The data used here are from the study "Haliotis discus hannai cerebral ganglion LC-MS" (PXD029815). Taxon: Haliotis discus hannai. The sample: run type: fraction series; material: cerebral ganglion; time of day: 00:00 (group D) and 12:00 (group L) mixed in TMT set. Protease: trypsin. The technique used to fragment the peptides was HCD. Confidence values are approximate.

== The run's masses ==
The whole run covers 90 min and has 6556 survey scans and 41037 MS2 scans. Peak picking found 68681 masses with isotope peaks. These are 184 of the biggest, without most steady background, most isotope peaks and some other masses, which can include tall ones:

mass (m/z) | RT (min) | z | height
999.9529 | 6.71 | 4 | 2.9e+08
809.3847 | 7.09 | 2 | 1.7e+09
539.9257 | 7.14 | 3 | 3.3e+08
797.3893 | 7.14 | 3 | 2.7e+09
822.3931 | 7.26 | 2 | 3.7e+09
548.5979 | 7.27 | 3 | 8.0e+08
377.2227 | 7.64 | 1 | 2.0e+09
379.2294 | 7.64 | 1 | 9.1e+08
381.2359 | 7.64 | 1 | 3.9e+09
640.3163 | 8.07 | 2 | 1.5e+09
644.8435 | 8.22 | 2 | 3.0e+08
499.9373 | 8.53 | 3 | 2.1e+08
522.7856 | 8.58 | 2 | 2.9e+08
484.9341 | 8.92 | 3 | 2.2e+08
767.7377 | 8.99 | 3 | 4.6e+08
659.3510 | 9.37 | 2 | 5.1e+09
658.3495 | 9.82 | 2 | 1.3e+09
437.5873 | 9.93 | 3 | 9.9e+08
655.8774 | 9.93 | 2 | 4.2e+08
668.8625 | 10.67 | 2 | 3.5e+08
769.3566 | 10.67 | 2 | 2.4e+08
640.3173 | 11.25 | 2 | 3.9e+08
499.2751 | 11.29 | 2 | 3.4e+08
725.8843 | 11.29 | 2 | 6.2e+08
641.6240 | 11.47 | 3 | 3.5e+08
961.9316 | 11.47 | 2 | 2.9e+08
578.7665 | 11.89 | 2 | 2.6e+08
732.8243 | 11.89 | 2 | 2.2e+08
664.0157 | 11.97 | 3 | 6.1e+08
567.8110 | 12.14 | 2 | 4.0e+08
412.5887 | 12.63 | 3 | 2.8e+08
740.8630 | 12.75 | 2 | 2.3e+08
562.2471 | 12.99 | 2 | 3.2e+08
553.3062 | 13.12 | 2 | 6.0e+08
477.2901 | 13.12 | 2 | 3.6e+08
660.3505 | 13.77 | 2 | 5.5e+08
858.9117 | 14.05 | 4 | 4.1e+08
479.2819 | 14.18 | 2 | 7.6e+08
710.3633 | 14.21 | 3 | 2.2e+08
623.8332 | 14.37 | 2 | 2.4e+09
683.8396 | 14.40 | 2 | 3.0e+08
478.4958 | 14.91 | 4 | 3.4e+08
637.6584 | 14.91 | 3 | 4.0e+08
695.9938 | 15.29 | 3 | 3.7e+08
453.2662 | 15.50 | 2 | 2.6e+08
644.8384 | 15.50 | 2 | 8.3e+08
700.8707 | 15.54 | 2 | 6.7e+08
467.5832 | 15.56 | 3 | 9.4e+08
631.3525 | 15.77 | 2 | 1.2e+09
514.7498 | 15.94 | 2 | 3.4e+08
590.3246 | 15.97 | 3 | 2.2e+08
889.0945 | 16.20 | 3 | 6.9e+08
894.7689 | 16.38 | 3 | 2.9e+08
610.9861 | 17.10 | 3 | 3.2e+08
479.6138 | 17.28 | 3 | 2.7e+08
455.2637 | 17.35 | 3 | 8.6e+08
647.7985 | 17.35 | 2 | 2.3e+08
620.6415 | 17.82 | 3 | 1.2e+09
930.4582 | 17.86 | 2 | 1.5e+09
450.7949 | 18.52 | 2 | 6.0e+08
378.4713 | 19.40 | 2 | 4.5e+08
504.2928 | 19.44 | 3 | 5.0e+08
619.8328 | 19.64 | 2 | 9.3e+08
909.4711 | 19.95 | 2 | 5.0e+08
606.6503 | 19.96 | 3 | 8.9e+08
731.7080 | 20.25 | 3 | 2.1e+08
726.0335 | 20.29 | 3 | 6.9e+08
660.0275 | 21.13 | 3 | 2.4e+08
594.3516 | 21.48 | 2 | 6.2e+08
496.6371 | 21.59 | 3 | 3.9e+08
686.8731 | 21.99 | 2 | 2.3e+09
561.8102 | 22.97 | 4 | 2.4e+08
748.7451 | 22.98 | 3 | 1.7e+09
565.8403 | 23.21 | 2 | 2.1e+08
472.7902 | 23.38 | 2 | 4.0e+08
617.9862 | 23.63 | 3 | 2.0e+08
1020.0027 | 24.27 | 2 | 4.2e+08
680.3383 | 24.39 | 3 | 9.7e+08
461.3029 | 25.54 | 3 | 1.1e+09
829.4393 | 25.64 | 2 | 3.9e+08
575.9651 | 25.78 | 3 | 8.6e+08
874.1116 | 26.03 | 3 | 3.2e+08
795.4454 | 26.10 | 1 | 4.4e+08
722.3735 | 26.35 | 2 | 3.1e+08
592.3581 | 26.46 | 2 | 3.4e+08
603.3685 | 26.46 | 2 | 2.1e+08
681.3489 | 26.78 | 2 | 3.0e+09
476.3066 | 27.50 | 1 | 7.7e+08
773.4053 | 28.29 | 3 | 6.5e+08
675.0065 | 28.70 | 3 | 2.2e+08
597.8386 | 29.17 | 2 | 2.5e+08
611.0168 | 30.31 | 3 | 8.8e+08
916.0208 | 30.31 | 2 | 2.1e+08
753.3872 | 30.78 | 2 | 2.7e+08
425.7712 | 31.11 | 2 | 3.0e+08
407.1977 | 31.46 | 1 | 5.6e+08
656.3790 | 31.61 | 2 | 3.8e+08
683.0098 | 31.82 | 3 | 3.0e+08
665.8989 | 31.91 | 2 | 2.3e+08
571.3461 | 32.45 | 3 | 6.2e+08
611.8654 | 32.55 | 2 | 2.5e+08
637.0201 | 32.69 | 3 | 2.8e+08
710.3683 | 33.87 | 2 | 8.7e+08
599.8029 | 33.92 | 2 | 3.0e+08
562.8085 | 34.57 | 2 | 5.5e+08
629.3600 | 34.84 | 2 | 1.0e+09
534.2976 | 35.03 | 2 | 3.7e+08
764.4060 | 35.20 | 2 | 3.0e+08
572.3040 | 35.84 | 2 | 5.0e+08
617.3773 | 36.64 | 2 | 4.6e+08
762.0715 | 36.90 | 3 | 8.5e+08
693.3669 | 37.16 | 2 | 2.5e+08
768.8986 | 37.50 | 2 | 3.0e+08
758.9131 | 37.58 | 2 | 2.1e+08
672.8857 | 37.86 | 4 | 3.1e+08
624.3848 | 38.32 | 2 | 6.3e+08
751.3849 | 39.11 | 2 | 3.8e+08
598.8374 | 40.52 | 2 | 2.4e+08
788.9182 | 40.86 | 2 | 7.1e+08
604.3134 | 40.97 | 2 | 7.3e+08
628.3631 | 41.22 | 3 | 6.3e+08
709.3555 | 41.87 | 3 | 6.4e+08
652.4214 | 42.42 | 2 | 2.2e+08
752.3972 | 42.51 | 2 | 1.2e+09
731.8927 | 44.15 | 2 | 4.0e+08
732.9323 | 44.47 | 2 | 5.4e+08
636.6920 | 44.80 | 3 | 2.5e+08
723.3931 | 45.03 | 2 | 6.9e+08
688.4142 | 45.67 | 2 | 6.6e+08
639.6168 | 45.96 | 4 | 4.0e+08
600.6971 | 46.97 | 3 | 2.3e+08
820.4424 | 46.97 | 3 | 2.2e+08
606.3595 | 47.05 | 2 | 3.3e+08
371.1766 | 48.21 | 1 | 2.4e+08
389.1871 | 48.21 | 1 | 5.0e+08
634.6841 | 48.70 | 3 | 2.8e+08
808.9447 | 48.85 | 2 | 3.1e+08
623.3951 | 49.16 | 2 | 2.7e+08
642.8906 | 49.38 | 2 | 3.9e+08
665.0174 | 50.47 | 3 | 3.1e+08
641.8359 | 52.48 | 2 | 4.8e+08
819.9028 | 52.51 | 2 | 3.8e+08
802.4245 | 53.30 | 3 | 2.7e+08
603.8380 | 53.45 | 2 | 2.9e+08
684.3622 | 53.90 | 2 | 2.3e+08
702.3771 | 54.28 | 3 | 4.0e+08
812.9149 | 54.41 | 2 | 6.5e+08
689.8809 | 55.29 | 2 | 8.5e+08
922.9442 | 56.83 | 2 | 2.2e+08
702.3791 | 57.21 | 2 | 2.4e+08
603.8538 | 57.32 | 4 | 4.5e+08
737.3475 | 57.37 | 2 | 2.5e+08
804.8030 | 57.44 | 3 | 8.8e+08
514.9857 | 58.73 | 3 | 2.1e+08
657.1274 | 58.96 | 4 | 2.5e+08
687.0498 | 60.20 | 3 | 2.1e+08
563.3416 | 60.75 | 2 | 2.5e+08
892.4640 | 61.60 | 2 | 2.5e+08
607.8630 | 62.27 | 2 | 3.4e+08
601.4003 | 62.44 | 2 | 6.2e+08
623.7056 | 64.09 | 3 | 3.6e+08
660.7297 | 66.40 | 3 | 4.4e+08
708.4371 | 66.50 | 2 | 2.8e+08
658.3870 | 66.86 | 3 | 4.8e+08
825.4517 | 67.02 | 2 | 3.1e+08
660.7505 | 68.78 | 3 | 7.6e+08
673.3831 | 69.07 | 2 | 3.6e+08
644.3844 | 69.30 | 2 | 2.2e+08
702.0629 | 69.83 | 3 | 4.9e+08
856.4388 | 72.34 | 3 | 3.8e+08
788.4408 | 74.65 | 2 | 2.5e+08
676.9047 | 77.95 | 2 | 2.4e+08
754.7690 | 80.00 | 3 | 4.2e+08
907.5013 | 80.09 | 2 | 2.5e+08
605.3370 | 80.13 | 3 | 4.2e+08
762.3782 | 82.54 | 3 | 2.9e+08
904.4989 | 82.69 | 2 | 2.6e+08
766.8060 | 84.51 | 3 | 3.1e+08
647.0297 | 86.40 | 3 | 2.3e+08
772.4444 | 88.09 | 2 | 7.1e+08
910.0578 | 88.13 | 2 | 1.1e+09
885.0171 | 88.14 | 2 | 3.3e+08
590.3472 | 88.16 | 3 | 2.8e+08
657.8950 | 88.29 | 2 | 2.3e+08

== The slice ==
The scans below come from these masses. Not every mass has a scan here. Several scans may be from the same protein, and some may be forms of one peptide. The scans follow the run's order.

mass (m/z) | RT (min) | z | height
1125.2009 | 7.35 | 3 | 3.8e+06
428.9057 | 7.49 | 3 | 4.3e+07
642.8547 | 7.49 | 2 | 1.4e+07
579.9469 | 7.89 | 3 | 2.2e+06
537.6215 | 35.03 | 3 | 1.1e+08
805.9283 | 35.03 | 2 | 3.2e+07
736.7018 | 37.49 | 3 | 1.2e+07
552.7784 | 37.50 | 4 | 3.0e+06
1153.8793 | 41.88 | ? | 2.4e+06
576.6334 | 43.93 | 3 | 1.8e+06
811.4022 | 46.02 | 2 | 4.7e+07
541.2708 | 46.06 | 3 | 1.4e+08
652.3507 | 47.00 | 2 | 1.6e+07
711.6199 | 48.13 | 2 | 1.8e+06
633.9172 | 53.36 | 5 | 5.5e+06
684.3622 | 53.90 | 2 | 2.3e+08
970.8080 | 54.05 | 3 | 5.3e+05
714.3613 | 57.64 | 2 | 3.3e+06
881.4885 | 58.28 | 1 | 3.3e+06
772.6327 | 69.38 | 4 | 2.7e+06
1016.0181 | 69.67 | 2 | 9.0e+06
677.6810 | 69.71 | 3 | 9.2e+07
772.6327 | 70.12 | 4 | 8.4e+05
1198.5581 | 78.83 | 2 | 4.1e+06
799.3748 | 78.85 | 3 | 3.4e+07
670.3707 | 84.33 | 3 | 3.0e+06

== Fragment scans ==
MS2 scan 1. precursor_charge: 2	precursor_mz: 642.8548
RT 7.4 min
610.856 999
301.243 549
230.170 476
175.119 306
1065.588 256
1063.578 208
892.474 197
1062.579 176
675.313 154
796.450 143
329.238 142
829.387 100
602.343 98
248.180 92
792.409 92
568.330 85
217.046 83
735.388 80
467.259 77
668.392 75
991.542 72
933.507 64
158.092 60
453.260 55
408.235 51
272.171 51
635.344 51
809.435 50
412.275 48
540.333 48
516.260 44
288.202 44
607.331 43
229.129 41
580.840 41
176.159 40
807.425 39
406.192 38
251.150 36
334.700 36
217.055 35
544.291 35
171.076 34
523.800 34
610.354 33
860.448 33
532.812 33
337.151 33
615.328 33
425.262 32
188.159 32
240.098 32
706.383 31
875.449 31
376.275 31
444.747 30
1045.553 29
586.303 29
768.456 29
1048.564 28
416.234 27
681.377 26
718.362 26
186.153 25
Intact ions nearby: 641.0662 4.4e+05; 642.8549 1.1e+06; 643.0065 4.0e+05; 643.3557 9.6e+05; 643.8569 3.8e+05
Top candidate: (tmt)-VM(ox)QQQHLR
Posterior probability: 99%
Peak labels: {"precursor-CH4SO++": 610.856, "a_1": 301.243, "cleaved tag": 230.170, "y_1": 175.119, "y_7-CH4SO": 892.474, "b_5-CH4SO": 796.450, "b_1": 329.238, "y_6-NH3": 792.409, "b_4-CH4SO": 668.392, "b_6-CH4SO": 933.507, "y_1-NH3": 158.092, "y_3-NH3": 408.235, "y_6": 809.435, "b_2-CH4SO": 412.275, "b_3-CH4SO": 540.333, "y_2": 288.202, "b_5": 860.448, "y_3": 425.262, "y_5": 681.377}

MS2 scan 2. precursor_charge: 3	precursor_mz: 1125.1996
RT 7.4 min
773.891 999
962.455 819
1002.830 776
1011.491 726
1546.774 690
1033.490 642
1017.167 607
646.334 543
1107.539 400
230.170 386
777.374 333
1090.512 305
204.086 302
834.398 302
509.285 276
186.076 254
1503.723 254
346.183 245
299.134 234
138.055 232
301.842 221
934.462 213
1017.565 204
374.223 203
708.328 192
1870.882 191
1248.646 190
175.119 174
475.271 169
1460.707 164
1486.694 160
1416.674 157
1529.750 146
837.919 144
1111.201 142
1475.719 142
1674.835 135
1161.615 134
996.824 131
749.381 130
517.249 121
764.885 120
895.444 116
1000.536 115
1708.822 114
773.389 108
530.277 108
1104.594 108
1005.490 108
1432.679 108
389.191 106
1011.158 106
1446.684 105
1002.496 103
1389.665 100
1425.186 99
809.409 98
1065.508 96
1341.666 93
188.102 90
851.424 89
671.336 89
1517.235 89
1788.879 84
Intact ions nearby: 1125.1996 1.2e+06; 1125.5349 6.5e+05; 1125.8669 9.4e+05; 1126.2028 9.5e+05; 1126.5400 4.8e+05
Top candidate: no confident match

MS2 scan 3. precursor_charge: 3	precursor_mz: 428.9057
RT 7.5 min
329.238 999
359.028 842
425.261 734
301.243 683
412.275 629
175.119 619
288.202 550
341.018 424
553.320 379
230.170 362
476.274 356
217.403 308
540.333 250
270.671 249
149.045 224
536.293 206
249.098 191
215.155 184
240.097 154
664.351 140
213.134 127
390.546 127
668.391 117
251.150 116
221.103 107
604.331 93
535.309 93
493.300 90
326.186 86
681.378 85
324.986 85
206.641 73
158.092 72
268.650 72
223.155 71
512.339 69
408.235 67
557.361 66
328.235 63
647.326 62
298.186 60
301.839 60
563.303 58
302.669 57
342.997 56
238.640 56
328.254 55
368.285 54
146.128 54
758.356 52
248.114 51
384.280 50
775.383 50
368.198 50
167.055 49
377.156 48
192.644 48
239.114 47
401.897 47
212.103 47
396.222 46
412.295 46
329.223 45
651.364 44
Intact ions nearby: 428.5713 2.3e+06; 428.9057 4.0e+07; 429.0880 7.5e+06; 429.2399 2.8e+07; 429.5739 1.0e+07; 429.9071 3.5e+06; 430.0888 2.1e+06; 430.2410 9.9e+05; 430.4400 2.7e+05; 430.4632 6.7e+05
The same neutral mass as scan 1, in a different charge state and at about the same time. The peaks in common include that scan's b_1, y_1, y_2, y_3 and y_5.
Top candidate: (tmt)-VM(ox)QQQHLR
Posterior probability: 99%
Peak labels: {"b_1": 329.238, "y_3": 425.261, "a_1": 301.243, "b_2-CH4SO": 412.275, "y_1": 175.119, "y_2": 288.202, "y_4": 553.320, "cleaved tag": 230.170, "b_2": 476.274, "b_3-CH4SO": 540.333, "y_4-NH3": 536.293, "y_5-NH3": 664.351, "y_3++": 213.134, "b_4-CH4SO": 668.391, "int. HL": 251.150, "b_3": 604.331, "y_4-H2O": 535.309, "y_5": 681.378, "y_1-NH3": 158.092, "y_4-NH3++": 268.650, "int. HL-CO": 223.155, "y_3-NH3": 408.235}

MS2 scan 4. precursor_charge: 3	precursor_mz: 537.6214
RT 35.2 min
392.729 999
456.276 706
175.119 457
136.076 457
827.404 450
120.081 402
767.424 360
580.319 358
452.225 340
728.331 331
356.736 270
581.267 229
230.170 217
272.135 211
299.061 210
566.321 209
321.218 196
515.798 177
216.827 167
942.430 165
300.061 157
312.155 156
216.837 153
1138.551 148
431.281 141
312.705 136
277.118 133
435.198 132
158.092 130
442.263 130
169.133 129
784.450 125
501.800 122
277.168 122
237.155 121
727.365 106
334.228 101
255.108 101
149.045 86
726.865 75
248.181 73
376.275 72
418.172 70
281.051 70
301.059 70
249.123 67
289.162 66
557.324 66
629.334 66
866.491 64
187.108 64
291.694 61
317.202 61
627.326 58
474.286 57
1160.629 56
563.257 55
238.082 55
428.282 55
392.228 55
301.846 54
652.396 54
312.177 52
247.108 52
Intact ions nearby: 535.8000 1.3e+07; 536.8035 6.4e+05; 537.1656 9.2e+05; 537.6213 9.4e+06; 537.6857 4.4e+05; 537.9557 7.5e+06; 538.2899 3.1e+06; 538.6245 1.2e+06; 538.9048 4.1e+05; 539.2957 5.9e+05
Top candidate: (tmt)-SRPVDVFEYNR
Posterior probability: 99%
Peak labels: {"b_5++": 392.729, "b_2-NH3": 456.276, "y_1": 175.119, "Imm-Y": 136.076, "y_6": 827.404, "Imm-F": 120.081, "b_5-NH3": 767.424, "b_8++": 580.319, "y_3": 452.225, "y_5": 728.331, "y_4": 581.267, "cleaved tag": 230.170, "y_2-NH3": 272.135, "b_7++": 515.798, "y_7": 942.430, "int. PVD": 312.155, "y_9": 1138.551, "int. FE": 277.118, "y_3-NH3": 435.198, "y_1-NH3": 158.092, "b_6++": 442.263, "b_5": 784.450, "b_3-NH3++": 277.168, "b_2++": 237.155, "int. FE-CO": 249.123, "y_2": 289.162, "b_6-NH3": 866.491, "b_1": 317.202, "y_4-H2O": 563.257, "b_4-NH3": 652.396}

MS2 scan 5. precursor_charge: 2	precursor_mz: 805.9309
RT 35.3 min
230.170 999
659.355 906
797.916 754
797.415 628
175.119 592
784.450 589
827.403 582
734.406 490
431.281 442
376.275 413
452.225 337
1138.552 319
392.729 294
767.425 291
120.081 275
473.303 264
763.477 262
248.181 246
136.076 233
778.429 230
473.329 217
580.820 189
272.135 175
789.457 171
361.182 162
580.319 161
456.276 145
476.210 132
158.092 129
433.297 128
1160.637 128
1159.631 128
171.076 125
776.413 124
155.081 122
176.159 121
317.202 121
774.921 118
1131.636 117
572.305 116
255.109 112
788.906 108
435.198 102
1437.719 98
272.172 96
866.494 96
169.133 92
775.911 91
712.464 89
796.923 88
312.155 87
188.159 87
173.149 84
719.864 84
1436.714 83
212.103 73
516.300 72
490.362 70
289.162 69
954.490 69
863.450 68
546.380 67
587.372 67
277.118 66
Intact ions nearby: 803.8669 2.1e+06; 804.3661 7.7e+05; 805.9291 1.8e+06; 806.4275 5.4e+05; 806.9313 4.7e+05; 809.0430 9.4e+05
Same neutral mass as scan 4, in a different charge state and at about the same time. Recurring here: scan 4's b_5, b_5++, b_8++, y_1, y_2, y_3, y_6 and y_9.
Top candidate: (tmt)-SRPVDVFEYNR
Posterior probability: 99%
Peak labels: {"cleaved tag": 230.170, "precursor-NH3++ isotope": 797.916, "precursor-NH3++": 797.415, "y_1": 175.119, "b_5": 784.450, "y_6": 827.403, "y_3": 452.225, "y_9": 1138.552, "b_5++": 392.729, "b_5-NH3": 767.425, "Imm-F": 120.081, "b_2": 473.303, "Imm-Y": 136.076, "b_8++ isotope": 580.820, "y_2-NH3": 272.135, "b_8++": 580.319, "b_2-NH3": 456.276, "y_1-NH3": 158.092, "b_8 isotope": 1160.637, "b_8": 1159.631, "b_1": 317.202, "a_8": 1131.636, "y_3-NH3": 435.198, "b_6-NH3": 866.494, "precursor-H2O++": 796.923, "int. PVD": 312.155, "y_2": 289.162, "int. FE": 277.118}

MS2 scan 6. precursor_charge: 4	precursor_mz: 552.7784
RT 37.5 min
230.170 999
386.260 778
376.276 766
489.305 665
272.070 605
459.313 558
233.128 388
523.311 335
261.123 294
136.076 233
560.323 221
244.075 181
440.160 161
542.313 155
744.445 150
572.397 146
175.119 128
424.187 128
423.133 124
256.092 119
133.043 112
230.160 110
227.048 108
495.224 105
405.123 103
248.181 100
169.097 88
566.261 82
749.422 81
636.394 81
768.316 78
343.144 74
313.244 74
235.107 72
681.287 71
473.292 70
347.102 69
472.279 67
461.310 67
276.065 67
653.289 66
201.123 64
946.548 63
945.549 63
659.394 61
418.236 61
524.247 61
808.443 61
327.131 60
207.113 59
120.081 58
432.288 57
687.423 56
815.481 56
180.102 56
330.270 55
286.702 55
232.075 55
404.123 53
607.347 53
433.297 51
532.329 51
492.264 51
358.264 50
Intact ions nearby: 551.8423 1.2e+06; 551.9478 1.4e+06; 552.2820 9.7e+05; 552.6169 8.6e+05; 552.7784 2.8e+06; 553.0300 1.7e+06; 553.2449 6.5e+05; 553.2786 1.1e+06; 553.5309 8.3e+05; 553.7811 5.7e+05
Top candidate: MK(tmt)PYYAADC(cam)AGDLM(ox)K(tmt)
Posterior probability: 99%
Peak labels: {"cleaved tag": 230.170, "y_1": 376.276, "b_2": 489.305, "y_2-CH4SO": 459.313, "y_2": 523.311, "Imm-Y": 136.076, "y_5-CH4SO": 744.445, "y_3-CH4SO": 572.397, "int. PYY": 424.187, "Imm-C(cam)": 133.043, "int. PYYA": 495.224, "int. PYYAA": 566.261, "b_4": 749.422, "y_3": 636.394, "int. PYYAAD": 681.287, "int. ADC(cam)": 347.102, "b_2-NH3": 472.279, "a_2": 461.310, "y_5": 808.443, "y_4-CH4SO": 687.423, "y_6-CH4SO": 815.481, "int. DC(cam)AG": 404.123, "b_6++": 492.264, "y_1-H2O": 358.264}

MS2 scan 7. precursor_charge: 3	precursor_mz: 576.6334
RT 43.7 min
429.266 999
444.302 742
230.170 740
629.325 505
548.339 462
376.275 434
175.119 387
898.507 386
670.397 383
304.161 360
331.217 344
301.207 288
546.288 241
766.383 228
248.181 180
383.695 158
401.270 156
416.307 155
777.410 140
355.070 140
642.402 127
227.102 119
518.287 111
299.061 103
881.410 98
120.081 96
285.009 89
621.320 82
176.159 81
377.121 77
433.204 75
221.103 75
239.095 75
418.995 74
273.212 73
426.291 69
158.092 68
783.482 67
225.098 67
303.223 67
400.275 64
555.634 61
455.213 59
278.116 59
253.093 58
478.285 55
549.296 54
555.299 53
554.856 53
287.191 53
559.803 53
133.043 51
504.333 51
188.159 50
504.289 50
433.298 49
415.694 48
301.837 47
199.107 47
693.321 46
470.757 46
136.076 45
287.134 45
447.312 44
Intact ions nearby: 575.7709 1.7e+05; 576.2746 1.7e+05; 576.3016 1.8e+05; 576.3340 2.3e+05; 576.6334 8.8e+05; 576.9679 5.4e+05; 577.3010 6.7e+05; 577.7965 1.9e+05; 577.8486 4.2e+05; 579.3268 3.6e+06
Top candidate: (tmt)-TIPELDHM(ox)LEER
Posterior probability: 99%
Peak labels: {"b_2": 444.302, "cleaved tag": 230.170, "y_5-CH4SO": 629.325, "y_1": 175.119, "b_6": 898.507, "b_4": 670.397, "y_2": 304.161, "b_1": 331.217, "y_4": 546.288, "y_6-CH4SO": 766.383, "y_6-CH4SO++": 383.695, "a_2": 416.307, "a_4": 642.402, "b_7++": 518.287, "y_7-CH4SO": 881.410, "y_3": 433.204, "b_2-H2O": 426.291, "y_1-NH3": 158.092, "b_5": 783.482, "a_1": 303.223, "precursor-CH4SO+++ isotope": 555.634, "int. PELD": 455.213, "precursor-CH4SO+++": 555.299, "y_6++": 415.694, "y_5": 693.321, "y_2-NH3": 287.134}

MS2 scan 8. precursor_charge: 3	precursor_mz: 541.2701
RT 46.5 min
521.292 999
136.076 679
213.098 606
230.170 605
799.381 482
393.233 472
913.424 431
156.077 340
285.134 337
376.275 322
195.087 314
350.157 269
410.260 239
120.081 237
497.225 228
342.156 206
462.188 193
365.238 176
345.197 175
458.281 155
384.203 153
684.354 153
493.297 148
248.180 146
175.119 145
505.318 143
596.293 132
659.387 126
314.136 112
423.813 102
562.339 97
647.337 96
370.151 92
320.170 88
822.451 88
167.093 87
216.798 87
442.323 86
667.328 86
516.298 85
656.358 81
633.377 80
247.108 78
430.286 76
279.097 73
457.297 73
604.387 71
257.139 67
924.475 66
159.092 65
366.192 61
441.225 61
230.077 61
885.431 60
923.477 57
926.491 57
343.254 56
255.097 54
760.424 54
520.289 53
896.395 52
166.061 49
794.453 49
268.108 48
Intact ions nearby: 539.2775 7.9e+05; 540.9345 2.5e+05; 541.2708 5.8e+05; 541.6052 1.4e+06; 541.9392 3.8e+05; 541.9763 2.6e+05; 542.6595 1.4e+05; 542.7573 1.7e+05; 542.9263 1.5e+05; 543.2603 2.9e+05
Top candidate: (tmt)-YQYDNLVFHGH
Posterior probability: 99%
Peak labels: {"b_2": 521.292, "Imm-Y": 136.076, "y_2": 213.098, "cleaved tag": 230.170, "b_4": 799.381, "b_1": 393.233, "b_5": 913.424, "y_1": 156.077, "int. FH": 285.134, "y_2-H2O": 195.087, "y_3": 350.157, "Imm-F": 120.081, "y_4": 497.225, "int. FHG": 342.156, "a_1": 365.238, "int. VFH": 384.203, "b_3": 684.354, "a_2": 493.297, "y_5": 596.293, "b_3-NH3": 667.328, "a_3": 656.358, "int. YD": 279.097, "int. FH-CO": 257.139, "int. VFHG": 441.225, "int. DN": 230.077, "a_5": 885.431, "b_5-NH3": 896.395}

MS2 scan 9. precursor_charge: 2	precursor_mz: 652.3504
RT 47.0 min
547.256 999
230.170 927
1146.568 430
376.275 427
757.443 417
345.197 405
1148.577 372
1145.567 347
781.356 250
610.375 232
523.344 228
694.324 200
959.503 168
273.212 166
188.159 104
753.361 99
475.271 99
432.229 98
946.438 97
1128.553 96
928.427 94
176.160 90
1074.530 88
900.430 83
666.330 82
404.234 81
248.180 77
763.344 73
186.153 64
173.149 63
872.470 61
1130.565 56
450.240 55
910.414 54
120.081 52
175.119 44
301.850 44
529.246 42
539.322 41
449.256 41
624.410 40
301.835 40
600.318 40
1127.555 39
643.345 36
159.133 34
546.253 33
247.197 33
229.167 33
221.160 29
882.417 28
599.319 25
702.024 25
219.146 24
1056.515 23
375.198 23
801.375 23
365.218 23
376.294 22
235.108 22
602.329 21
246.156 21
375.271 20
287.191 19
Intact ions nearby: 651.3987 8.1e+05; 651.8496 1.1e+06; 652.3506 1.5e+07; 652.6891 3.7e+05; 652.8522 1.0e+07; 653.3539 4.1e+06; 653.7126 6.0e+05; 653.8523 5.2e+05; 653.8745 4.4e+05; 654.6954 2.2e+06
Top candidate: (tmt)-DSDFSFK(tmt)
Posterior probability: 99%
Peak labels: {"b_3": 547.256, "cleaved tag": 230.170, "y_1": 376.275, "y_4": 757.443, "b_1": 345.197, "b_5": 781.356, "y_3": 610.375, "y_2": 523.344, "b_4": 694.324, "y_6": 959.503, "a_5": 753.361, "b_2": 432.229, "b_6": 928.427, "a_6": 900.430, "a_4": 666.330, "a_2": 404.234, "b_5-H2O": 763.344, "y_5": 872.470, "b_6-H2O": 910.414, "Imm-F": 120.081, "b_3-H2O": 529.246, "precursor-H2O++": 643.345, "int. FS": 235.108}

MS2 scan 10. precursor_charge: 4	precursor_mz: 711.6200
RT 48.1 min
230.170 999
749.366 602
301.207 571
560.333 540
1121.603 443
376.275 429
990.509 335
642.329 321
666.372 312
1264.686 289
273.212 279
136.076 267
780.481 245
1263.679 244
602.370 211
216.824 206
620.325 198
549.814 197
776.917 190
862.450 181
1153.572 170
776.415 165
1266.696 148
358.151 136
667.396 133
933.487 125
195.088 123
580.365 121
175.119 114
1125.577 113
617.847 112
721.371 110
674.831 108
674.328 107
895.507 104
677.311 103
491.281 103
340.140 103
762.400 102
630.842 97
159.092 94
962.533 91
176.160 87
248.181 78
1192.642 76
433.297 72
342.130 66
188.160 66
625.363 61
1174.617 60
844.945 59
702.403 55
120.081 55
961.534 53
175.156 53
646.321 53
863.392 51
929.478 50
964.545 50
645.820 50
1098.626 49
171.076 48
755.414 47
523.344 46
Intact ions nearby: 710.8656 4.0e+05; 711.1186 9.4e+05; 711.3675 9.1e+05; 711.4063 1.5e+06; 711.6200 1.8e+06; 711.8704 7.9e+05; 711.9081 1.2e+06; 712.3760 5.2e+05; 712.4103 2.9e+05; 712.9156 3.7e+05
Top candidate: (tmt)-GGFEEIAGYHGYPN(deam)K(tmt)C(cam)PEK(tmt) as its M+2 isotope
Posterior probability: 90%
Peak labels: {"cleaved tag": 230.170, "b_5": 749.366, "y_5++": 560.333, "y_1": 376.275, "b_8": 990.509, "y_7++": 666.372, "Imm-Y": 136.076, "y_3": 602.370, "b_4": 620.325, "y_9++ isotope": 776.917, "b_6": 862.450, "b_9": 1153.572, "y_9++": 776.415, "int. GYH": 358.151, "b_7": 933.487, "a_9": 1125.577, "y_6++": 617.847, "a_5": 721.371, "b_11++ isotope": 674.831, "b_11++": 674.328, "b_3": 491.281, "y_4": 762.400, "y_10++": 844.945, "Imm-F": 120.081, "b_10++ isotope": 646.321, "b_10++": 645.820}

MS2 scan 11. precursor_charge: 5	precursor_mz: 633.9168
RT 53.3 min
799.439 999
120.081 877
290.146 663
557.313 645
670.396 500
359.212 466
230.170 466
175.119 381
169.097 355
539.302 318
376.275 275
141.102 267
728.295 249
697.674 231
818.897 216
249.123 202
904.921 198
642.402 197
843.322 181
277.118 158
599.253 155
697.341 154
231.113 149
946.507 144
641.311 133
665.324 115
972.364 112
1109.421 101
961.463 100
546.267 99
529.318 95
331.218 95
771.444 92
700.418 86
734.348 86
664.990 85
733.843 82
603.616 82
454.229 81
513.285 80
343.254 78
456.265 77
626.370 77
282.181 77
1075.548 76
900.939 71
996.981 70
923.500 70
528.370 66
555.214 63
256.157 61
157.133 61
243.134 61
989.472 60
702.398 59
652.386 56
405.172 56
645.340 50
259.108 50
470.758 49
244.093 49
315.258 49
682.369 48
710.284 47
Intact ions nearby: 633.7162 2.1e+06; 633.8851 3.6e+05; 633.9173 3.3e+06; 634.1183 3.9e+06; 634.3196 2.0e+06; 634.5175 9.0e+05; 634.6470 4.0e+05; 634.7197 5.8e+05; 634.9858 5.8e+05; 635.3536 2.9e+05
Top candidate: (tmt)-EPTIEFEPALGDGLK(tmt)HEDEGHDDR as its M+1 isotope
Posterior probability: 99%
Peak labels: {"b_5": 799.439, "Imm-F": 120.081, "y_2": 290.146, "b_3": 557.313, "b_4": 670.396, "b_1": 359.212, "cleaved tag": 230.170, "y_1": 175.119, "int. PA": 169.097, "b_3-H2O": 539.302, "int. PA-CO": 141.102, "y_6": 728.295, "y_17+++ isotope": 697.674, "y_12++": 818.897, "int. EF-CO": 249.123, "y_14++": 904.921, "a_4": 642.402, "y_7": 843.322, "int. EF": 277.118, "y_5": 599.253, "y_17+++": 697.341, "b_6": 946.507, "y_15+++": 641.311, "y_16+++ isotope": 665.324, "y_8": 972.364, "y_9": 1109.421, "y_15++": 961.463, "y_12+++": 546.267, "a_3": 529.318, "a_1": 331.218, "a_5": 771.444, "y_10++ isotope": 734.348, "y_16+++": 664.990, "y_10++": 733.843, "y_14+++": 603.616, "int. PALGD": 454.229, "b_2": 456.265, "int. PAL": 282.181, "b_7": 1075.548, "y_16++": 996.981, "int. GLK(tmt)": 528.370, "y_9++": 555.214, "int. IE": 243.134, "b_4-H2O": 652.386, "y_3": 405.172, "int. EF-H2O": 259.108, "y_6-H2O": 710.284}

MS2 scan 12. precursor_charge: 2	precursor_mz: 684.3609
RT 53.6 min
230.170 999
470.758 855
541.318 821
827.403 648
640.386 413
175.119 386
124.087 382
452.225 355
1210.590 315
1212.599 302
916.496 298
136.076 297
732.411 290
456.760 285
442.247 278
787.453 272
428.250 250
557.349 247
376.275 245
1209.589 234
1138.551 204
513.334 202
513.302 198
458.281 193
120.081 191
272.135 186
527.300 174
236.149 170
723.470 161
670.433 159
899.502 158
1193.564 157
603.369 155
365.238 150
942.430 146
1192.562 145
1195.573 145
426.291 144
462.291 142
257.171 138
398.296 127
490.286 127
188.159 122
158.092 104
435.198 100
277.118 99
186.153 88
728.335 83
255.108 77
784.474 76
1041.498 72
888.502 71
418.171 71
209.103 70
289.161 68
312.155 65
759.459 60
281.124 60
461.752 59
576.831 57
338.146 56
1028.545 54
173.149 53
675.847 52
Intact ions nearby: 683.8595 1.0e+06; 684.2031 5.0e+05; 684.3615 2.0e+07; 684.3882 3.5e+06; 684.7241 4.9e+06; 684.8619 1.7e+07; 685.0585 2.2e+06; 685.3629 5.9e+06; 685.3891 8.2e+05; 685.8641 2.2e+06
Relative to scan 4, this peptide measures about 243.14 Da lighter. Shared peaks include scan 4's y_1, y_2, y_3, y_5, y_6 and y_7. Moved by the same mass: scan 4's b_5 to 541.318 (b_3 here).
Top candidate: (tmt)-PVDVFEYNR
Posterior probability: 99%
Peak labels: {"cleaved tag": 230.170, "b_3": 541.318, "y_6": 827.403, "b_4": 640.386, "y_1": 175.119, "y_3": 452.225, "b_6": 916.496, "Imm-Y": 136.076, "b_5": 787.453, "Imm-F": 120.081, "y_2-NH3": 272.135, "y_7": 942.430, "b_2": 426.291, "a_2": 398.296, "y_1-NH3": 158.092, "y_3-NH3": 435.198, "y_5": 728.335, "y_8": 1041.498, "a_6": 888.502, "y_2": 289.161, "a_5": 759.459, "precursor-NH3++": 675.847}

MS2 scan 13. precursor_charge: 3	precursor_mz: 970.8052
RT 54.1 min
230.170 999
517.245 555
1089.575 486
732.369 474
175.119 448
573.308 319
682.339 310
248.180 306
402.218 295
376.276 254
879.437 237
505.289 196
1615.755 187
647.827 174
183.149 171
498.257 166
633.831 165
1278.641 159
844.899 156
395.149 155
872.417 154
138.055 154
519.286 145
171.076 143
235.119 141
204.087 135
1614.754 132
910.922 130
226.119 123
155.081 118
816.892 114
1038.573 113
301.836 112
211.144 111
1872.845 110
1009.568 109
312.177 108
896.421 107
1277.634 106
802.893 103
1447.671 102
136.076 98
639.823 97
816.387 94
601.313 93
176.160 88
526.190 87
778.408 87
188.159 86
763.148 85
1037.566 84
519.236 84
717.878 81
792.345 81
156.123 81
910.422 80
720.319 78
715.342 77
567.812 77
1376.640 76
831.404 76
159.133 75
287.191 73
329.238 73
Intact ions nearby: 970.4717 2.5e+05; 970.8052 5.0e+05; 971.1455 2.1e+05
Top candidate: (tmt)-DDK(tmt)YPC(cam)C(cam)VHGMPIFPHWHR
Posterior probability: 90%
Peak labels: {"cleaved tag": 230.170, "y_8": 1089.575, "y_5": 732.369, "y_1": 175.119, "y_6": 879.437, "y_3": 498.257, "y_10 isotope": 1278.641, "y_2": 312.177, "y_10": 1277.634, "Imm-Y": 136.076, "int. K(tmt)YPC(cam)": 778.408, "y_5-NH3": 715.342}

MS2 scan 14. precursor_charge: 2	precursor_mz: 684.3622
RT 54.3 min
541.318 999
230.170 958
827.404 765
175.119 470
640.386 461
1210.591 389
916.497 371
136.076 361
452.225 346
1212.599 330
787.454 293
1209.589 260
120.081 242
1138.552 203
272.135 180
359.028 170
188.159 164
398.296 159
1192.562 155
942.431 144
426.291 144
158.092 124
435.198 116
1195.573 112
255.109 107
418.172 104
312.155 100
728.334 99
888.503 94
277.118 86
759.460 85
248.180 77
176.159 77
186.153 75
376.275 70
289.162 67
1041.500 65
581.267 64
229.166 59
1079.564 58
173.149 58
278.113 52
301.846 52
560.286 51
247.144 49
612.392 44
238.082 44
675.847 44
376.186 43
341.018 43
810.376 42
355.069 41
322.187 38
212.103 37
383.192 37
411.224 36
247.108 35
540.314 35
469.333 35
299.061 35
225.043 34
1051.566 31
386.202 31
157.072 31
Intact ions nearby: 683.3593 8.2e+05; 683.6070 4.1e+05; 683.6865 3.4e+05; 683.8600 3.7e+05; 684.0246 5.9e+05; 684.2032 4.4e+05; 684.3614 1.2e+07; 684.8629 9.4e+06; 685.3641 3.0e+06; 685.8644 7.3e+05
The same precursor as scan 12. Recurring here: scan 12's b_6, y_1, y_2, y_3, y_5, y_6, y_7 and y_8.
Top candidate: (tmt)-PVDVFEYNR
Posterior probability: 99%
Peak labels: {"b_3": 541.318, "cleaved tag": 230.170, "y_6": 827.404, "y_1": 175.119, "b_4": 640.386, "b_6": 916.497, "Imm-Y": 136.076, "y_3": 452.225, "b_5": 787.454, "Imm-F": 120.081, "y_2-NH3": 272.135, "a_2": 398.296, "y_7": 942.431, "b_2": 426.291, "y_1-NH3": 158.092, "y_3-NH3": 435.198, "y_5": 728.334, "a_6": 888.503, "int. FE": 277.118, "a_5": 759.460, "y_2": 289.162, "y_8": 1041.500, "y_4": 581.267, "b_7": 1079.564, "int. YN": 278.113, "int. VF": 247.144, "a_4": 612.392, "precursor-NH3++": 675.847, "int. VFE": 376.186, "y_6-NH3": 810.376, "a_7": 1051.566}

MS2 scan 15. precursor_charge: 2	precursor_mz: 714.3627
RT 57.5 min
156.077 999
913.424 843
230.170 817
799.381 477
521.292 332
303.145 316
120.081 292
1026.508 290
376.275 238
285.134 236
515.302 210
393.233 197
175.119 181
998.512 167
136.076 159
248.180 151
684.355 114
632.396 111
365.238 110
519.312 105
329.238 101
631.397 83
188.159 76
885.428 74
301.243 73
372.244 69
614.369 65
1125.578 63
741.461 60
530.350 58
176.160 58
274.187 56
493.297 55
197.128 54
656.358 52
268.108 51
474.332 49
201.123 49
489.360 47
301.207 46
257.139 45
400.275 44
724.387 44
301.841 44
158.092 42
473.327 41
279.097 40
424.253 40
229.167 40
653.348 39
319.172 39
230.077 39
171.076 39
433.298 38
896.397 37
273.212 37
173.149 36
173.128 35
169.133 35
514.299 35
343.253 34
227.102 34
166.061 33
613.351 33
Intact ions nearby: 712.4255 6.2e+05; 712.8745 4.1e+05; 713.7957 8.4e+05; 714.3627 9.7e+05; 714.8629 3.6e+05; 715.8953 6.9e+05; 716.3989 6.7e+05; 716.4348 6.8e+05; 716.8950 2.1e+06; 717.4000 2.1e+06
Relative to scan 8, the neutral mass is about 194.08 Da lighter. Recurring here: scan 8's b_1, b_2, b_3, b_4, b_5 and y_1. Shifted by that mass: scan 8's y_4 to 303.145 (y_2 here).
Top candidate: (tmt)-YQYDNLVFH
Posterior probability: 99%
Peak labels: {"y_1": 156.077, "b_5": 913.424, "cleaved tag": 230.170, "b_4": 799.381, "b_2": 521.292, "y_2": 303.145, "Imm-F": 120.081, "b_6": 1026.508, "y_2-H2O": 285.134, "y_4": 515.302, "b_1": 393.233, "a_6": 998.512, "Imm-Y": 136.076, "b_3": 684.355, "a_1": 365.238, "a_5": 885.428, "b_7": 1125.578, "a_2": 493.297, "a_3": 656.358, "int. YD": 279.097, "int. DN": 230.077, "b_5-NH3": 896.397}

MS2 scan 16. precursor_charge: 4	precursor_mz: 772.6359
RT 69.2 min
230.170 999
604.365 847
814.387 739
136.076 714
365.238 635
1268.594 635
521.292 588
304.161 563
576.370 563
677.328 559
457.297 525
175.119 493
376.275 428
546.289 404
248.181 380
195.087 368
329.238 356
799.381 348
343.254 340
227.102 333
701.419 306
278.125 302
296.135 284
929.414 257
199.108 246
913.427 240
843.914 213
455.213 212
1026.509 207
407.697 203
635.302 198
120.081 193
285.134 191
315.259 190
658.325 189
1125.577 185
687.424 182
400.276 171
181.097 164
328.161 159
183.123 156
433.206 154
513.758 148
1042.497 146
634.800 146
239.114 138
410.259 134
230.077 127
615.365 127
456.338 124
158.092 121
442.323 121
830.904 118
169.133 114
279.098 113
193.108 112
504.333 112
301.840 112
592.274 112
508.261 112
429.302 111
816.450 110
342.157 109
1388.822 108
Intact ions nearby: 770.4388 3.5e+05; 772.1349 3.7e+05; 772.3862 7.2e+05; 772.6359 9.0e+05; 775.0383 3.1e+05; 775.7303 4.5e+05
Top candidate: (tmt)-YQYDNLVFHGHTIPELDHMLEER as its M+2 isotope
Posterior probability: 99%
Peak labels: {"cleaved tag": 230.170, "y_6": 814.387, "Imm-Y": 136.076, "a_1": 365.238, "y_10": 1268.594, "b_2": 521.292, "y_2": 304.161, "y_5": 677.328, "y_1": 175.119, "y_4": 546.289, "int. HG": 195.087, "b_4": 799.381, "int. PE": 227.102, "int. GHT-H2O": 278.125, "int. GHT": 296.135, "y_7": 929.414, "int. PE-CO": 199.108, "b_5": 913.427, "b_12-H2O++": 843.914, "int. PELD": 455.213, "b_6": 1026.509, "y_6++": 407.697, "y_10++ isotope": 635.302, "Imm-F": 120.081, "int. FH": 285.134, "b_7": 1125.577, "y_3": 433.206, "y_8": 1042.497, "y_10++": 634.800, "int. HT": 239.114, "int. DN": 230.077, "y_1-NH3": 158.092, "int. YD": 279.098, "int. PELDH": 592.274, "int. FHG": 342.157}

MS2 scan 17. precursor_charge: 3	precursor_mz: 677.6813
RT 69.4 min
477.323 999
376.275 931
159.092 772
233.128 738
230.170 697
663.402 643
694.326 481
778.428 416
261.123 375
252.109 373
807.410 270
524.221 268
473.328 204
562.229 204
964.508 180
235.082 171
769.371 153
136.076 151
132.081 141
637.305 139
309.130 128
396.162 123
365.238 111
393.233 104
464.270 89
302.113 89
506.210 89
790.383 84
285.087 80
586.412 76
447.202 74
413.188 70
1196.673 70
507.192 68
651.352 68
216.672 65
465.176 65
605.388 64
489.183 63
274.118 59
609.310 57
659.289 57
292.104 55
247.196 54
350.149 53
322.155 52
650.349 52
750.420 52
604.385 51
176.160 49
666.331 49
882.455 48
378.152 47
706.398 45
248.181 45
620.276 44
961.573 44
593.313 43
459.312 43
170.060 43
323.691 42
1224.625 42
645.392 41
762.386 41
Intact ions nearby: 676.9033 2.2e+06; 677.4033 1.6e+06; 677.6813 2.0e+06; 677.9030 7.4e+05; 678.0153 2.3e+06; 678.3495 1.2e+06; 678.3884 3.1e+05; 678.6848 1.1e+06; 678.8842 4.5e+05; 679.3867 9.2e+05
Top candidate: NHGSQIGIPYWDWTK(tmt)
Posterior probability: 99%
Peak labels: {"y_2": 477.323, "y_1": 376.275, "Imm-W": 159.092, "int. PY-CO": 233.128, "cleaved tag": 230.170, "y_3": 663.402, "b_7": 694.326, "y_4": 778.428, "int. PY": 261.123, "b_2": 252.109, "b_8": 807.410, "b_5": 524.221, "int. PYWD": 562.229, "y_5": 964.508, "b_2-NH3": 235.082, "Imm-Y": 136.076, "b_6": 637.305, "b_3": 309.130, "b_4": 396.162, "int. WD": 302.113, "b_5-H2O": 506.210, "b_8-NH3": 790.383, "int. PYW": 447.202, "b_5-NH3": 507.192, "int. YWD": 465.176, "int. WD-CO": 274.118, "a_6": 609.310, "b_3-NH3": 292.104, "int. YW": 350.149, "int. YW-CO": 322.155, "a_7": 666.331, "b_4-H2O": 378.152, "b_6-NH3": 620.276, "y_2-H2O": 459.312, "y_3-NH3++": 323.691, "y_7": 1224.625, "y_3-H2O": 645.392}

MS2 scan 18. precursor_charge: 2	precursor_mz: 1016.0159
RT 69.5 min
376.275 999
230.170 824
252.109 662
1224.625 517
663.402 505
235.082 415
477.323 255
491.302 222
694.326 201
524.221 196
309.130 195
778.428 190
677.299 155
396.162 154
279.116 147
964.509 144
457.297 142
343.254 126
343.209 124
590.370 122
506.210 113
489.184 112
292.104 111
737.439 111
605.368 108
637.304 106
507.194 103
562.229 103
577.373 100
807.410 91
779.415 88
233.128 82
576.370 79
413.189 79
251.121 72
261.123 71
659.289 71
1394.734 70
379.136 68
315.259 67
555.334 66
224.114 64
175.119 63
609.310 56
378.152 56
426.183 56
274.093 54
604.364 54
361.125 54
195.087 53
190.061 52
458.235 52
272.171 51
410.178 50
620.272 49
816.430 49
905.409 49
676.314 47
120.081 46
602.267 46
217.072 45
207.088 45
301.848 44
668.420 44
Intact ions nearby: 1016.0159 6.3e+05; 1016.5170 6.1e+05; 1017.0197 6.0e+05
Same neutral mass as scan 17, at another charge and at about the same time. The peaks in common include that scan's b_7, b_8, y_1, y_2, y_3, y_4, y_5 and y_7.
Top candidate: NHGSQIGIPYWDWTK(tmt)
Posterior probability: 99%
Peak labels: {"y_1": 376.275, "cleaved tag": 230.170, "b_2": 252.109, "y_7": 1224.625, "y_3": 663.402, "b_2-NH3": 235.082, "y_2": 477.323, "b_7": 694.326, "b_5": 524.221, "b_3": 309.130, "y_4": 778.428, "b_7-NH3": 677.299, "b_4": 396.162, "y_5": 964.509, "b_5-H2O": 506.210, "b_3-NH3": 292.104, "b_6": 637.304, "b_5-NH3": 507.194, "int. PYWD": 562.229, "b_8": 807.410, "a_8": 779.415, "int. PY-CO": 233.128, "int. PY": 261.123, "y_9": 1394.734, "b_4-NH3": 379.136, "a_2": 224.114, "a_6": 609.310, "b_4-H2O": 378.152, "int. HG": 195.087, "int. HGSQ": 410.178, "b_6-NH3": 620.272, "b_7-H2O": 676.314}

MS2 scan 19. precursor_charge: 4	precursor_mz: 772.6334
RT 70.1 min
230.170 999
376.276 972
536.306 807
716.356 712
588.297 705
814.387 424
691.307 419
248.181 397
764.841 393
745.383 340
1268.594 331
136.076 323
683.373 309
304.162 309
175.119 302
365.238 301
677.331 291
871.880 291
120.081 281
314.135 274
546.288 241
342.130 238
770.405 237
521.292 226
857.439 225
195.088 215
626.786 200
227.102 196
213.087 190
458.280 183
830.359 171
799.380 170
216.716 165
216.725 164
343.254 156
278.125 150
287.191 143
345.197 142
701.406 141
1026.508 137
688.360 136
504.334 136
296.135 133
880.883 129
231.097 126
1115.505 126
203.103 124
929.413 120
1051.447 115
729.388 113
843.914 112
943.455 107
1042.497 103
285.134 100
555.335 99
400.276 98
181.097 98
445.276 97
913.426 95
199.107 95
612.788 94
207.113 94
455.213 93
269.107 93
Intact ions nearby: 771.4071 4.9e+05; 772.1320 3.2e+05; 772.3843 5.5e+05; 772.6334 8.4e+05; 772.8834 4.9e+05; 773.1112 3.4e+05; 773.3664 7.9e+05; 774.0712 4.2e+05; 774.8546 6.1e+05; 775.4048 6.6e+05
Top candidate: (tmt)-YQYDNLVFHGHTIPELDHMLEER as its M+2 isotope
Posterior probability: 99%
Peak labels: {"cleaved tag": 230.170, "y_6": 814.387, "y_10": 1268.594, "Imm-Y": 136.076, "y_2": 304.162, "y_1": 175.119, "a_1": 365.238, "y_5": 677.331, "Imm-F": 120.081, "y_4": 546.288, "b_2": 521.292, "b_4": 799.380, "int. GHT-H2O": 278.125, "b_6": 1026.508, "int. GHT": 296.135, "y_7": 929.413, "b_12-H2O++": 843.914, "y_8": 1042.497, "b_5": 913.426, "int. PELD": 455.213}

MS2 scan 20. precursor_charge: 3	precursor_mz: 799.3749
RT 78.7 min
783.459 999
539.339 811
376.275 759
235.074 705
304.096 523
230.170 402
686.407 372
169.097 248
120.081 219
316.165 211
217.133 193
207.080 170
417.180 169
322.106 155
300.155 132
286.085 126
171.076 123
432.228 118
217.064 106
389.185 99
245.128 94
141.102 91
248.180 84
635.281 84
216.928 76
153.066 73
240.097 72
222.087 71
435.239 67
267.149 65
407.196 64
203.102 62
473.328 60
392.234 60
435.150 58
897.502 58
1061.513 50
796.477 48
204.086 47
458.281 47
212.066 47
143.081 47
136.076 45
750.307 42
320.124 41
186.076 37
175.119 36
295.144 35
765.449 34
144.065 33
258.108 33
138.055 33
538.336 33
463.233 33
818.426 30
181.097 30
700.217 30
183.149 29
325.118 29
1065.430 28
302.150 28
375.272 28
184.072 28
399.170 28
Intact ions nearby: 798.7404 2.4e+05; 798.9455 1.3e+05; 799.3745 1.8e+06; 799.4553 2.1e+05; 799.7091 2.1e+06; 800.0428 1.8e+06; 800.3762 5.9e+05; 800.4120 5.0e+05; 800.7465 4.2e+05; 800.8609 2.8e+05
Top candidate: M(ox)SSIPAFFGDDSNNNPFYK(tmt)
Posterior probability: 90%
Peak labels: {"y_4": 783.459, "y_2": 539.339, "y_1": 376.275, "b_2": 235.074, "b_3-H2O": 304.096, "cleaved tag": 230.170, "y_3": 686.407, "int. PA": 169.097, "Imm-F": 120.081, "int. PAF": 316.165, "int. PF-CO": 217.133, "a_2": 207.080, "b_4-H2O": 417.180, "b_3": 322.106, "b_2-CH4SO": 171.076, "b_2-H2O": 217.064, "int. PF": 245.128, "int. PA-CO": 141.102, "int. PAFFGD": 635.281, "int. FF-CO": 267.149, "y_4++": 392.234, "int. FGDD": 435.150, "y_5": 897.502, "Imm-Y": 136.076, "int. FGD": 320.124, "int. FF": 295.144, "y_4-H2O": 765.449, "b_3-CH4SO": 258.108, "int. PAFF": 463.233}

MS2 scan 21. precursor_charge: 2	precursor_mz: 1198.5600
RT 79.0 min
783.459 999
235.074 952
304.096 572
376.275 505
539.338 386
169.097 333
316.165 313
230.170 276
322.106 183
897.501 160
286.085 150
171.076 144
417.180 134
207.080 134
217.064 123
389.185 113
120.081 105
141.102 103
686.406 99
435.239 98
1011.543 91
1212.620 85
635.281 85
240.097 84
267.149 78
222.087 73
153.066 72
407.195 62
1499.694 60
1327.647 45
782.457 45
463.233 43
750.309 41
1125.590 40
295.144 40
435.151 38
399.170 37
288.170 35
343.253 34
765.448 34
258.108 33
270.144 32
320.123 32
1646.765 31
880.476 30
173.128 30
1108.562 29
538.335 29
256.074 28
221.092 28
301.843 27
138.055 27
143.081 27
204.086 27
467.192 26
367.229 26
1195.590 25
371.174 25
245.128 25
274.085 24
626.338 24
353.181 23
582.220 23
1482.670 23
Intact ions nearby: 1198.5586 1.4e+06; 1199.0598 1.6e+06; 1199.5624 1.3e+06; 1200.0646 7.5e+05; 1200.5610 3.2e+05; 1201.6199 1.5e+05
Same neutral mass as scan 20, in a different charge state and at about the same time. The peaks in common include scan 20's b_2, b_3, y_1, y_2, y_3, y_4 and y_5.
Top candidate: M(ox)SSIPAFFGDDSNNNPFYK(tmt)
Posterior probability: 99%
Peak labels: {"y_4": 783.459, "b_2": 235.074, "b_3-H2O": 304.096, "y_1": 376.275, "y_2": 539.338, "int. PA": 169.097, "int. PAF": 316.165, "cleaved tag": 230.170, "b_3": 322.106, "y_5": 897.501, "b_2-CH4SO": 171.076, "b_4-H2O": 417.180, "a_2": 207.080, "b_2-H2O": 217.064, "Imm-F": 120.081, "int. PA-CO": 141.102, "y_3": 686.406, "y_6": 1011.543, "y_8": 1212.620, "int. PAFFGD": 635.281, "int. FF-CO": 267.149, "y_11": 1499.694, "y_9": 1327.647, "int. PAFF": 463.233, "y_7": 1125.590, "int. FF": 295.144, "int. FGDD": 435.151, "y_4-H2O": 765.448, "b_3-CH4SO": 258.108, "int. FGD": 320.123, "y_12": 1646.765, "y_5-NH3": 880.476, "y_7-NH3": 1108.562, "int. FFGD": 467.192, "y_8-NH3": 1195.590, "int. PF": 245.128, "y_11-NH3": 1482.670}

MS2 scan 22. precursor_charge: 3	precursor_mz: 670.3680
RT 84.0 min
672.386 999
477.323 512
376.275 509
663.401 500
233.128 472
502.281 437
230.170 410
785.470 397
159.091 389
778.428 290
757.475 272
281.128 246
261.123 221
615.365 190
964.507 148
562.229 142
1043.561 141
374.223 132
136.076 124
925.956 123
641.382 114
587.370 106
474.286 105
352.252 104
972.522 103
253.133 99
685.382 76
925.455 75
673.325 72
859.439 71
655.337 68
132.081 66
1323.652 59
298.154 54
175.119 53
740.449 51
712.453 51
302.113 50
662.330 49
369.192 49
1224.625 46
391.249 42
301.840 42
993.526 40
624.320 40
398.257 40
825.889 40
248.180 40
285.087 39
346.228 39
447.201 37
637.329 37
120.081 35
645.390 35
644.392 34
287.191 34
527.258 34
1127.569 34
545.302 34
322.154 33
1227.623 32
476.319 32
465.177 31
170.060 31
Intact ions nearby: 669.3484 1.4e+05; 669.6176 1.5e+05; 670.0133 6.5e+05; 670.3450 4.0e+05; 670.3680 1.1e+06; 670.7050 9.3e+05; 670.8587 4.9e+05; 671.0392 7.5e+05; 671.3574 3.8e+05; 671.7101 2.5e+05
Compared with scan 18, this peptide measures about 21.94 Da lighter. The peaks in common include that scan's y_1, y_2, y_3, y_4, y_5 and y_7. Shifted by that mass: that scan's b_3 to 287.191 (b_1 here), b_4 to 374.223 (b_2 here), b_5 to 502.281 (b_3 here), b_6 to 615.365 (b_4 here), b_7 to 672.386 (b_5 here).
Top candidate: (tmt)-GSQIGIPYWDWTK(tmt)
Posterior probability: 99%
Peak labels: {"b_5": 672.386, "y_2": 477.323, "y_1": 376.275, "y_3": 663.401, "int. PY-CO": 233.128, "b_3": 502.281, "cleaved tag": 230.170, "b_6": 785.470, "Imm-W": 159.091, "y_4": 778.428, "a_6": 757.475, "int. PY": 261.123, "b_4": 615.365, "y_5": 964.507, "int. PYWD": 562.229, "b_2": 374.223, "Imm-Y": 136.076, "a_4": 587.370, "a_3": 474.286, "int. WD": 302.113, "y_7": 1224.625, "a_2": 346.228, "int. PYW": 447.201, "y_3-H2O": 645.390, "a_5": 644.392, "b_1": 287.191, "y_6": 1127.569, "int. YWD": 465.177}

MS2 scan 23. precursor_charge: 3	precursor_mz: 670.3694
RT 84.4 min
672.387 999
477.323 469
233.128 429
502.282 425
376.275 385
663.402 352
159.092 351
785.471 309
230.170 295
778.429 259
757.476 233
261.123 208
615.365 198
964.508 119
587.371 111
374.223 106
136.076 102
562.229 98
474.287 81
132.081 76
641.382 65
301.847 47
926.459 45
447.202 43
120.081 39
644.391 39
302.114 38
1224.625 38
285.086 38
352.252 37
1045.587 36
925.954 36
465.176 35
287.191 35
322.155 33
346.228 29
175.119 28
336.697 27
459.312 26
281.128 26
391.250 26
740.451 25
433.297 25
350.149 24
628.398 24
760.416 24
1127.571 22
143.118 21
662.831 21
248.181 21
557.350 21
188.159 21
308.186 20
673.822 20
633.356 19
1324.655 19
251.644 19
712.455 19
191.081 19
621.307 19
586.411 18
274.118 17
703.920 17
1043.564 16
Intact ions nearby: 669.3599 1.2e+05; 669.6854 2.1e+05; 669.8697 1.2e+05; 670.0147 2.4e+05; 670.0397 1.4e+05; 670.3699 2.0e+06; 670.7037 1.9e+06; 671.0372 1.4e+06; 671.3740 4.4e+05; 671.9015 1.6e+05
Same precursor as scan 22 and at about the same time. Recurring here: scan 22's b_6, y_1, y_2, y_3, y_4, y_5, y_6 and y_7.
Top candidate: (tmt)-GSQIGIPYWDWTK(tmt)
Posterior probability: 99%
Peak labels: {"b_5": 672.387, "y_2": 477.323, "int. PY-CO": 233.128, "b_3": 502.282, "y_1": 376.275, "y_3": 663.402, "Imm-W": 159.092, "b_6": 785.471, "cleaved tag": 230.170, "y_4": 778.429, "a_6": 757.476, "int. PY": 261.123, "b_4": 615.365, "y_5": 964.508, "a_4": 587.371, "b_2": 374.223, "Imm-Y": 136.076, "int. PYWD": 562.229, "a_3": 474.287, "int. PYW": 447.202, "a_5": 644.391, "int. WD": 302.114, "y_7": 1224.625, "b_8": 1045.587, "int. YWD": 465.176, "b_1": 287.191, "int. YW-CO": 322.155, "a_2": 346.228, "y_2-H2O": 459.312, "int. YW": 350.149, "y_4-H2O": 760.416, "y_6": 1127.571, "int. WD-CO": 274.118}

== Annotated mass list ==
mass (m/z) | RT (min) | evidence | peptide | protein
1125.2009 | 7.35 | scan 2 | no label | -
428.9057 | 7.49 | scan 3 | (tmt)-VM(ox)QQQHLR | Hemocyanin type 1 (A0A7R6RYX0)
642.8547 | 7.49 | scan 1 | (tmt)-VM(ox)QQQHLR | Hemocyanin type 1 (A0A7R6RYX0)
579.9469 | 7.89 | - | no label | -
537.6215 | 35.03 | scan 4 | (tmt)-SRPVDVFEYNR | Hemocyanin type 1 (A0A7R6RYX0)
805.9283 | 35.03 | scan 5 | (tmt)-SRPVDVFEYNR | Hemocyanin type 1 (A0A7R6RYX0)
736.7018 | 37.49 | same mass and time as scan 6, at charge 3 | MK(tmt)PYYAADC(cam)AGDLM(ox)K(tmt) | Hemocyanin type 1 (A0A7R6RYX0)
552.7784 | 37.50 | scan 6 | MK(tmt)PYYAADC(cam)AGDLM(ox)K(tmt) | Hemocyanin type 1 (A0A7R6RYX0)
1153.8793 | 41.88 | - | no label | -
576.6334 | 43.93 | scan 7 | (tmt)-TIPELDHM(ox)LEER | Hemocyanin type 1 (A0A7R6RYX0)
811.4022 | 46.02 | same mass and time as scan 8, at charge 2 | (tmt)-YQYDNLVFHGH | Hemocyanin type 1 (A0A7R6RYX0)
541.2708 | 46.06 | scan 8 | (tmt)-YQYDNLVFHGH | Hemocyanin type 1 (A0A7R6RYX0)
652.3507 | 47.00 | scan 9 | (tmt)-DSDFSFK(tmt) | Hemocyanin type 1 (A0A7R6RYX0)
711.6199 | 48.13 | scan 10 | (tmt)-GGFEEIAGYHGYPN(deam)K(tmt)C(cam)PEK(tmt) as its M+2 isotope | Hemocyanin type 1 (A0A7R6RYX0)
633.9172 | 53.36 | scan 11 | (tmt)-EPTIEFEPALGDGLK(tmt)HEDEGHDDR as its M+1 isotope | Hemocyanin type 1 (A0A7R6RYX0)
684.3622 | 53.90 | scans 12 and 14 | (tmt)-PVDVFEYNR | Hemocyanin type 1 (A0A7R6RYX0)
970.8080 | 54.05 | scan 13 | (tmt)-DDK(tmt)YPC(cam)C(cam)VHGMPIFPHWHR | Hemocyanin type 1 (A0A7R6RYX0)
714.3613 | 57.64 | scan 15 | (tmt)-YQYDNLVFH | Hemocyanin type 1 (A0A7R6RYX0)
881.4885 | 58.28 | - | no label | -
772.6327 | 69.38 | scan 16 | (tmt)-YQYDNLVFHGHTIPELDHMLEER as its M+2 isotope | Hemocyanin type 1 (A0A7R6RYX0)
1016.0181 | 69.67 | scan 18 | NHGSQIGIPYWDWTK(tmt) | Hemocyanin type 1 (A0A7R6RYX0)
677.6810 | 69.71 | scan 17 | NHGSQIGIPYWDWTK(tmt) | Hemocyanin type 1 (A0A7R6RYX0)
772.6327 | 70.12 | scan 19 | (tmt)-YQYDNLVFHGHTIPELDHMLEER as its M+2 isotope | Hemocyanin type 1 (A0A7R6RYX0)
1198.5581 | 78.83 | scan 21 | M(ox)SSIPAFFGDDSNNNPFYK(tmt) | Hemocyanin type 1 (A0A7R6RYX0)
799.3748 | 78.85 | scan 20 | M(ox)SSIPAFFGDDSNNNPFYK(tmt) | Hemocyanin type 1 (A0A7R6RYX0)
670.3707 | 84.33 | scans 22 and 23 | (tmt)-GSQIGIPYWDWTK(tmt) | Hemocyanin type 1 (A0A7R6RYX0)

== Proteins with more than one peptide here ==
- Scans 1, 3, 4, 5, 6, 7, 8, 9, 10, 11, 12, 13, 14, 15, 16, 17, 18, 19, 20, 21, 22 and 23: 15 peptides of Hemocyanin type 1 (A0A7R6RYX0, Haliotis discus). These scans cover residues 2772-2782, 2785-2807, 2869-2876, 2878-2884, 2902-2925, 2960-2978, 2980-2998, 3010-3024, 3026-3044 and 3147-3161 of its 3420 residues.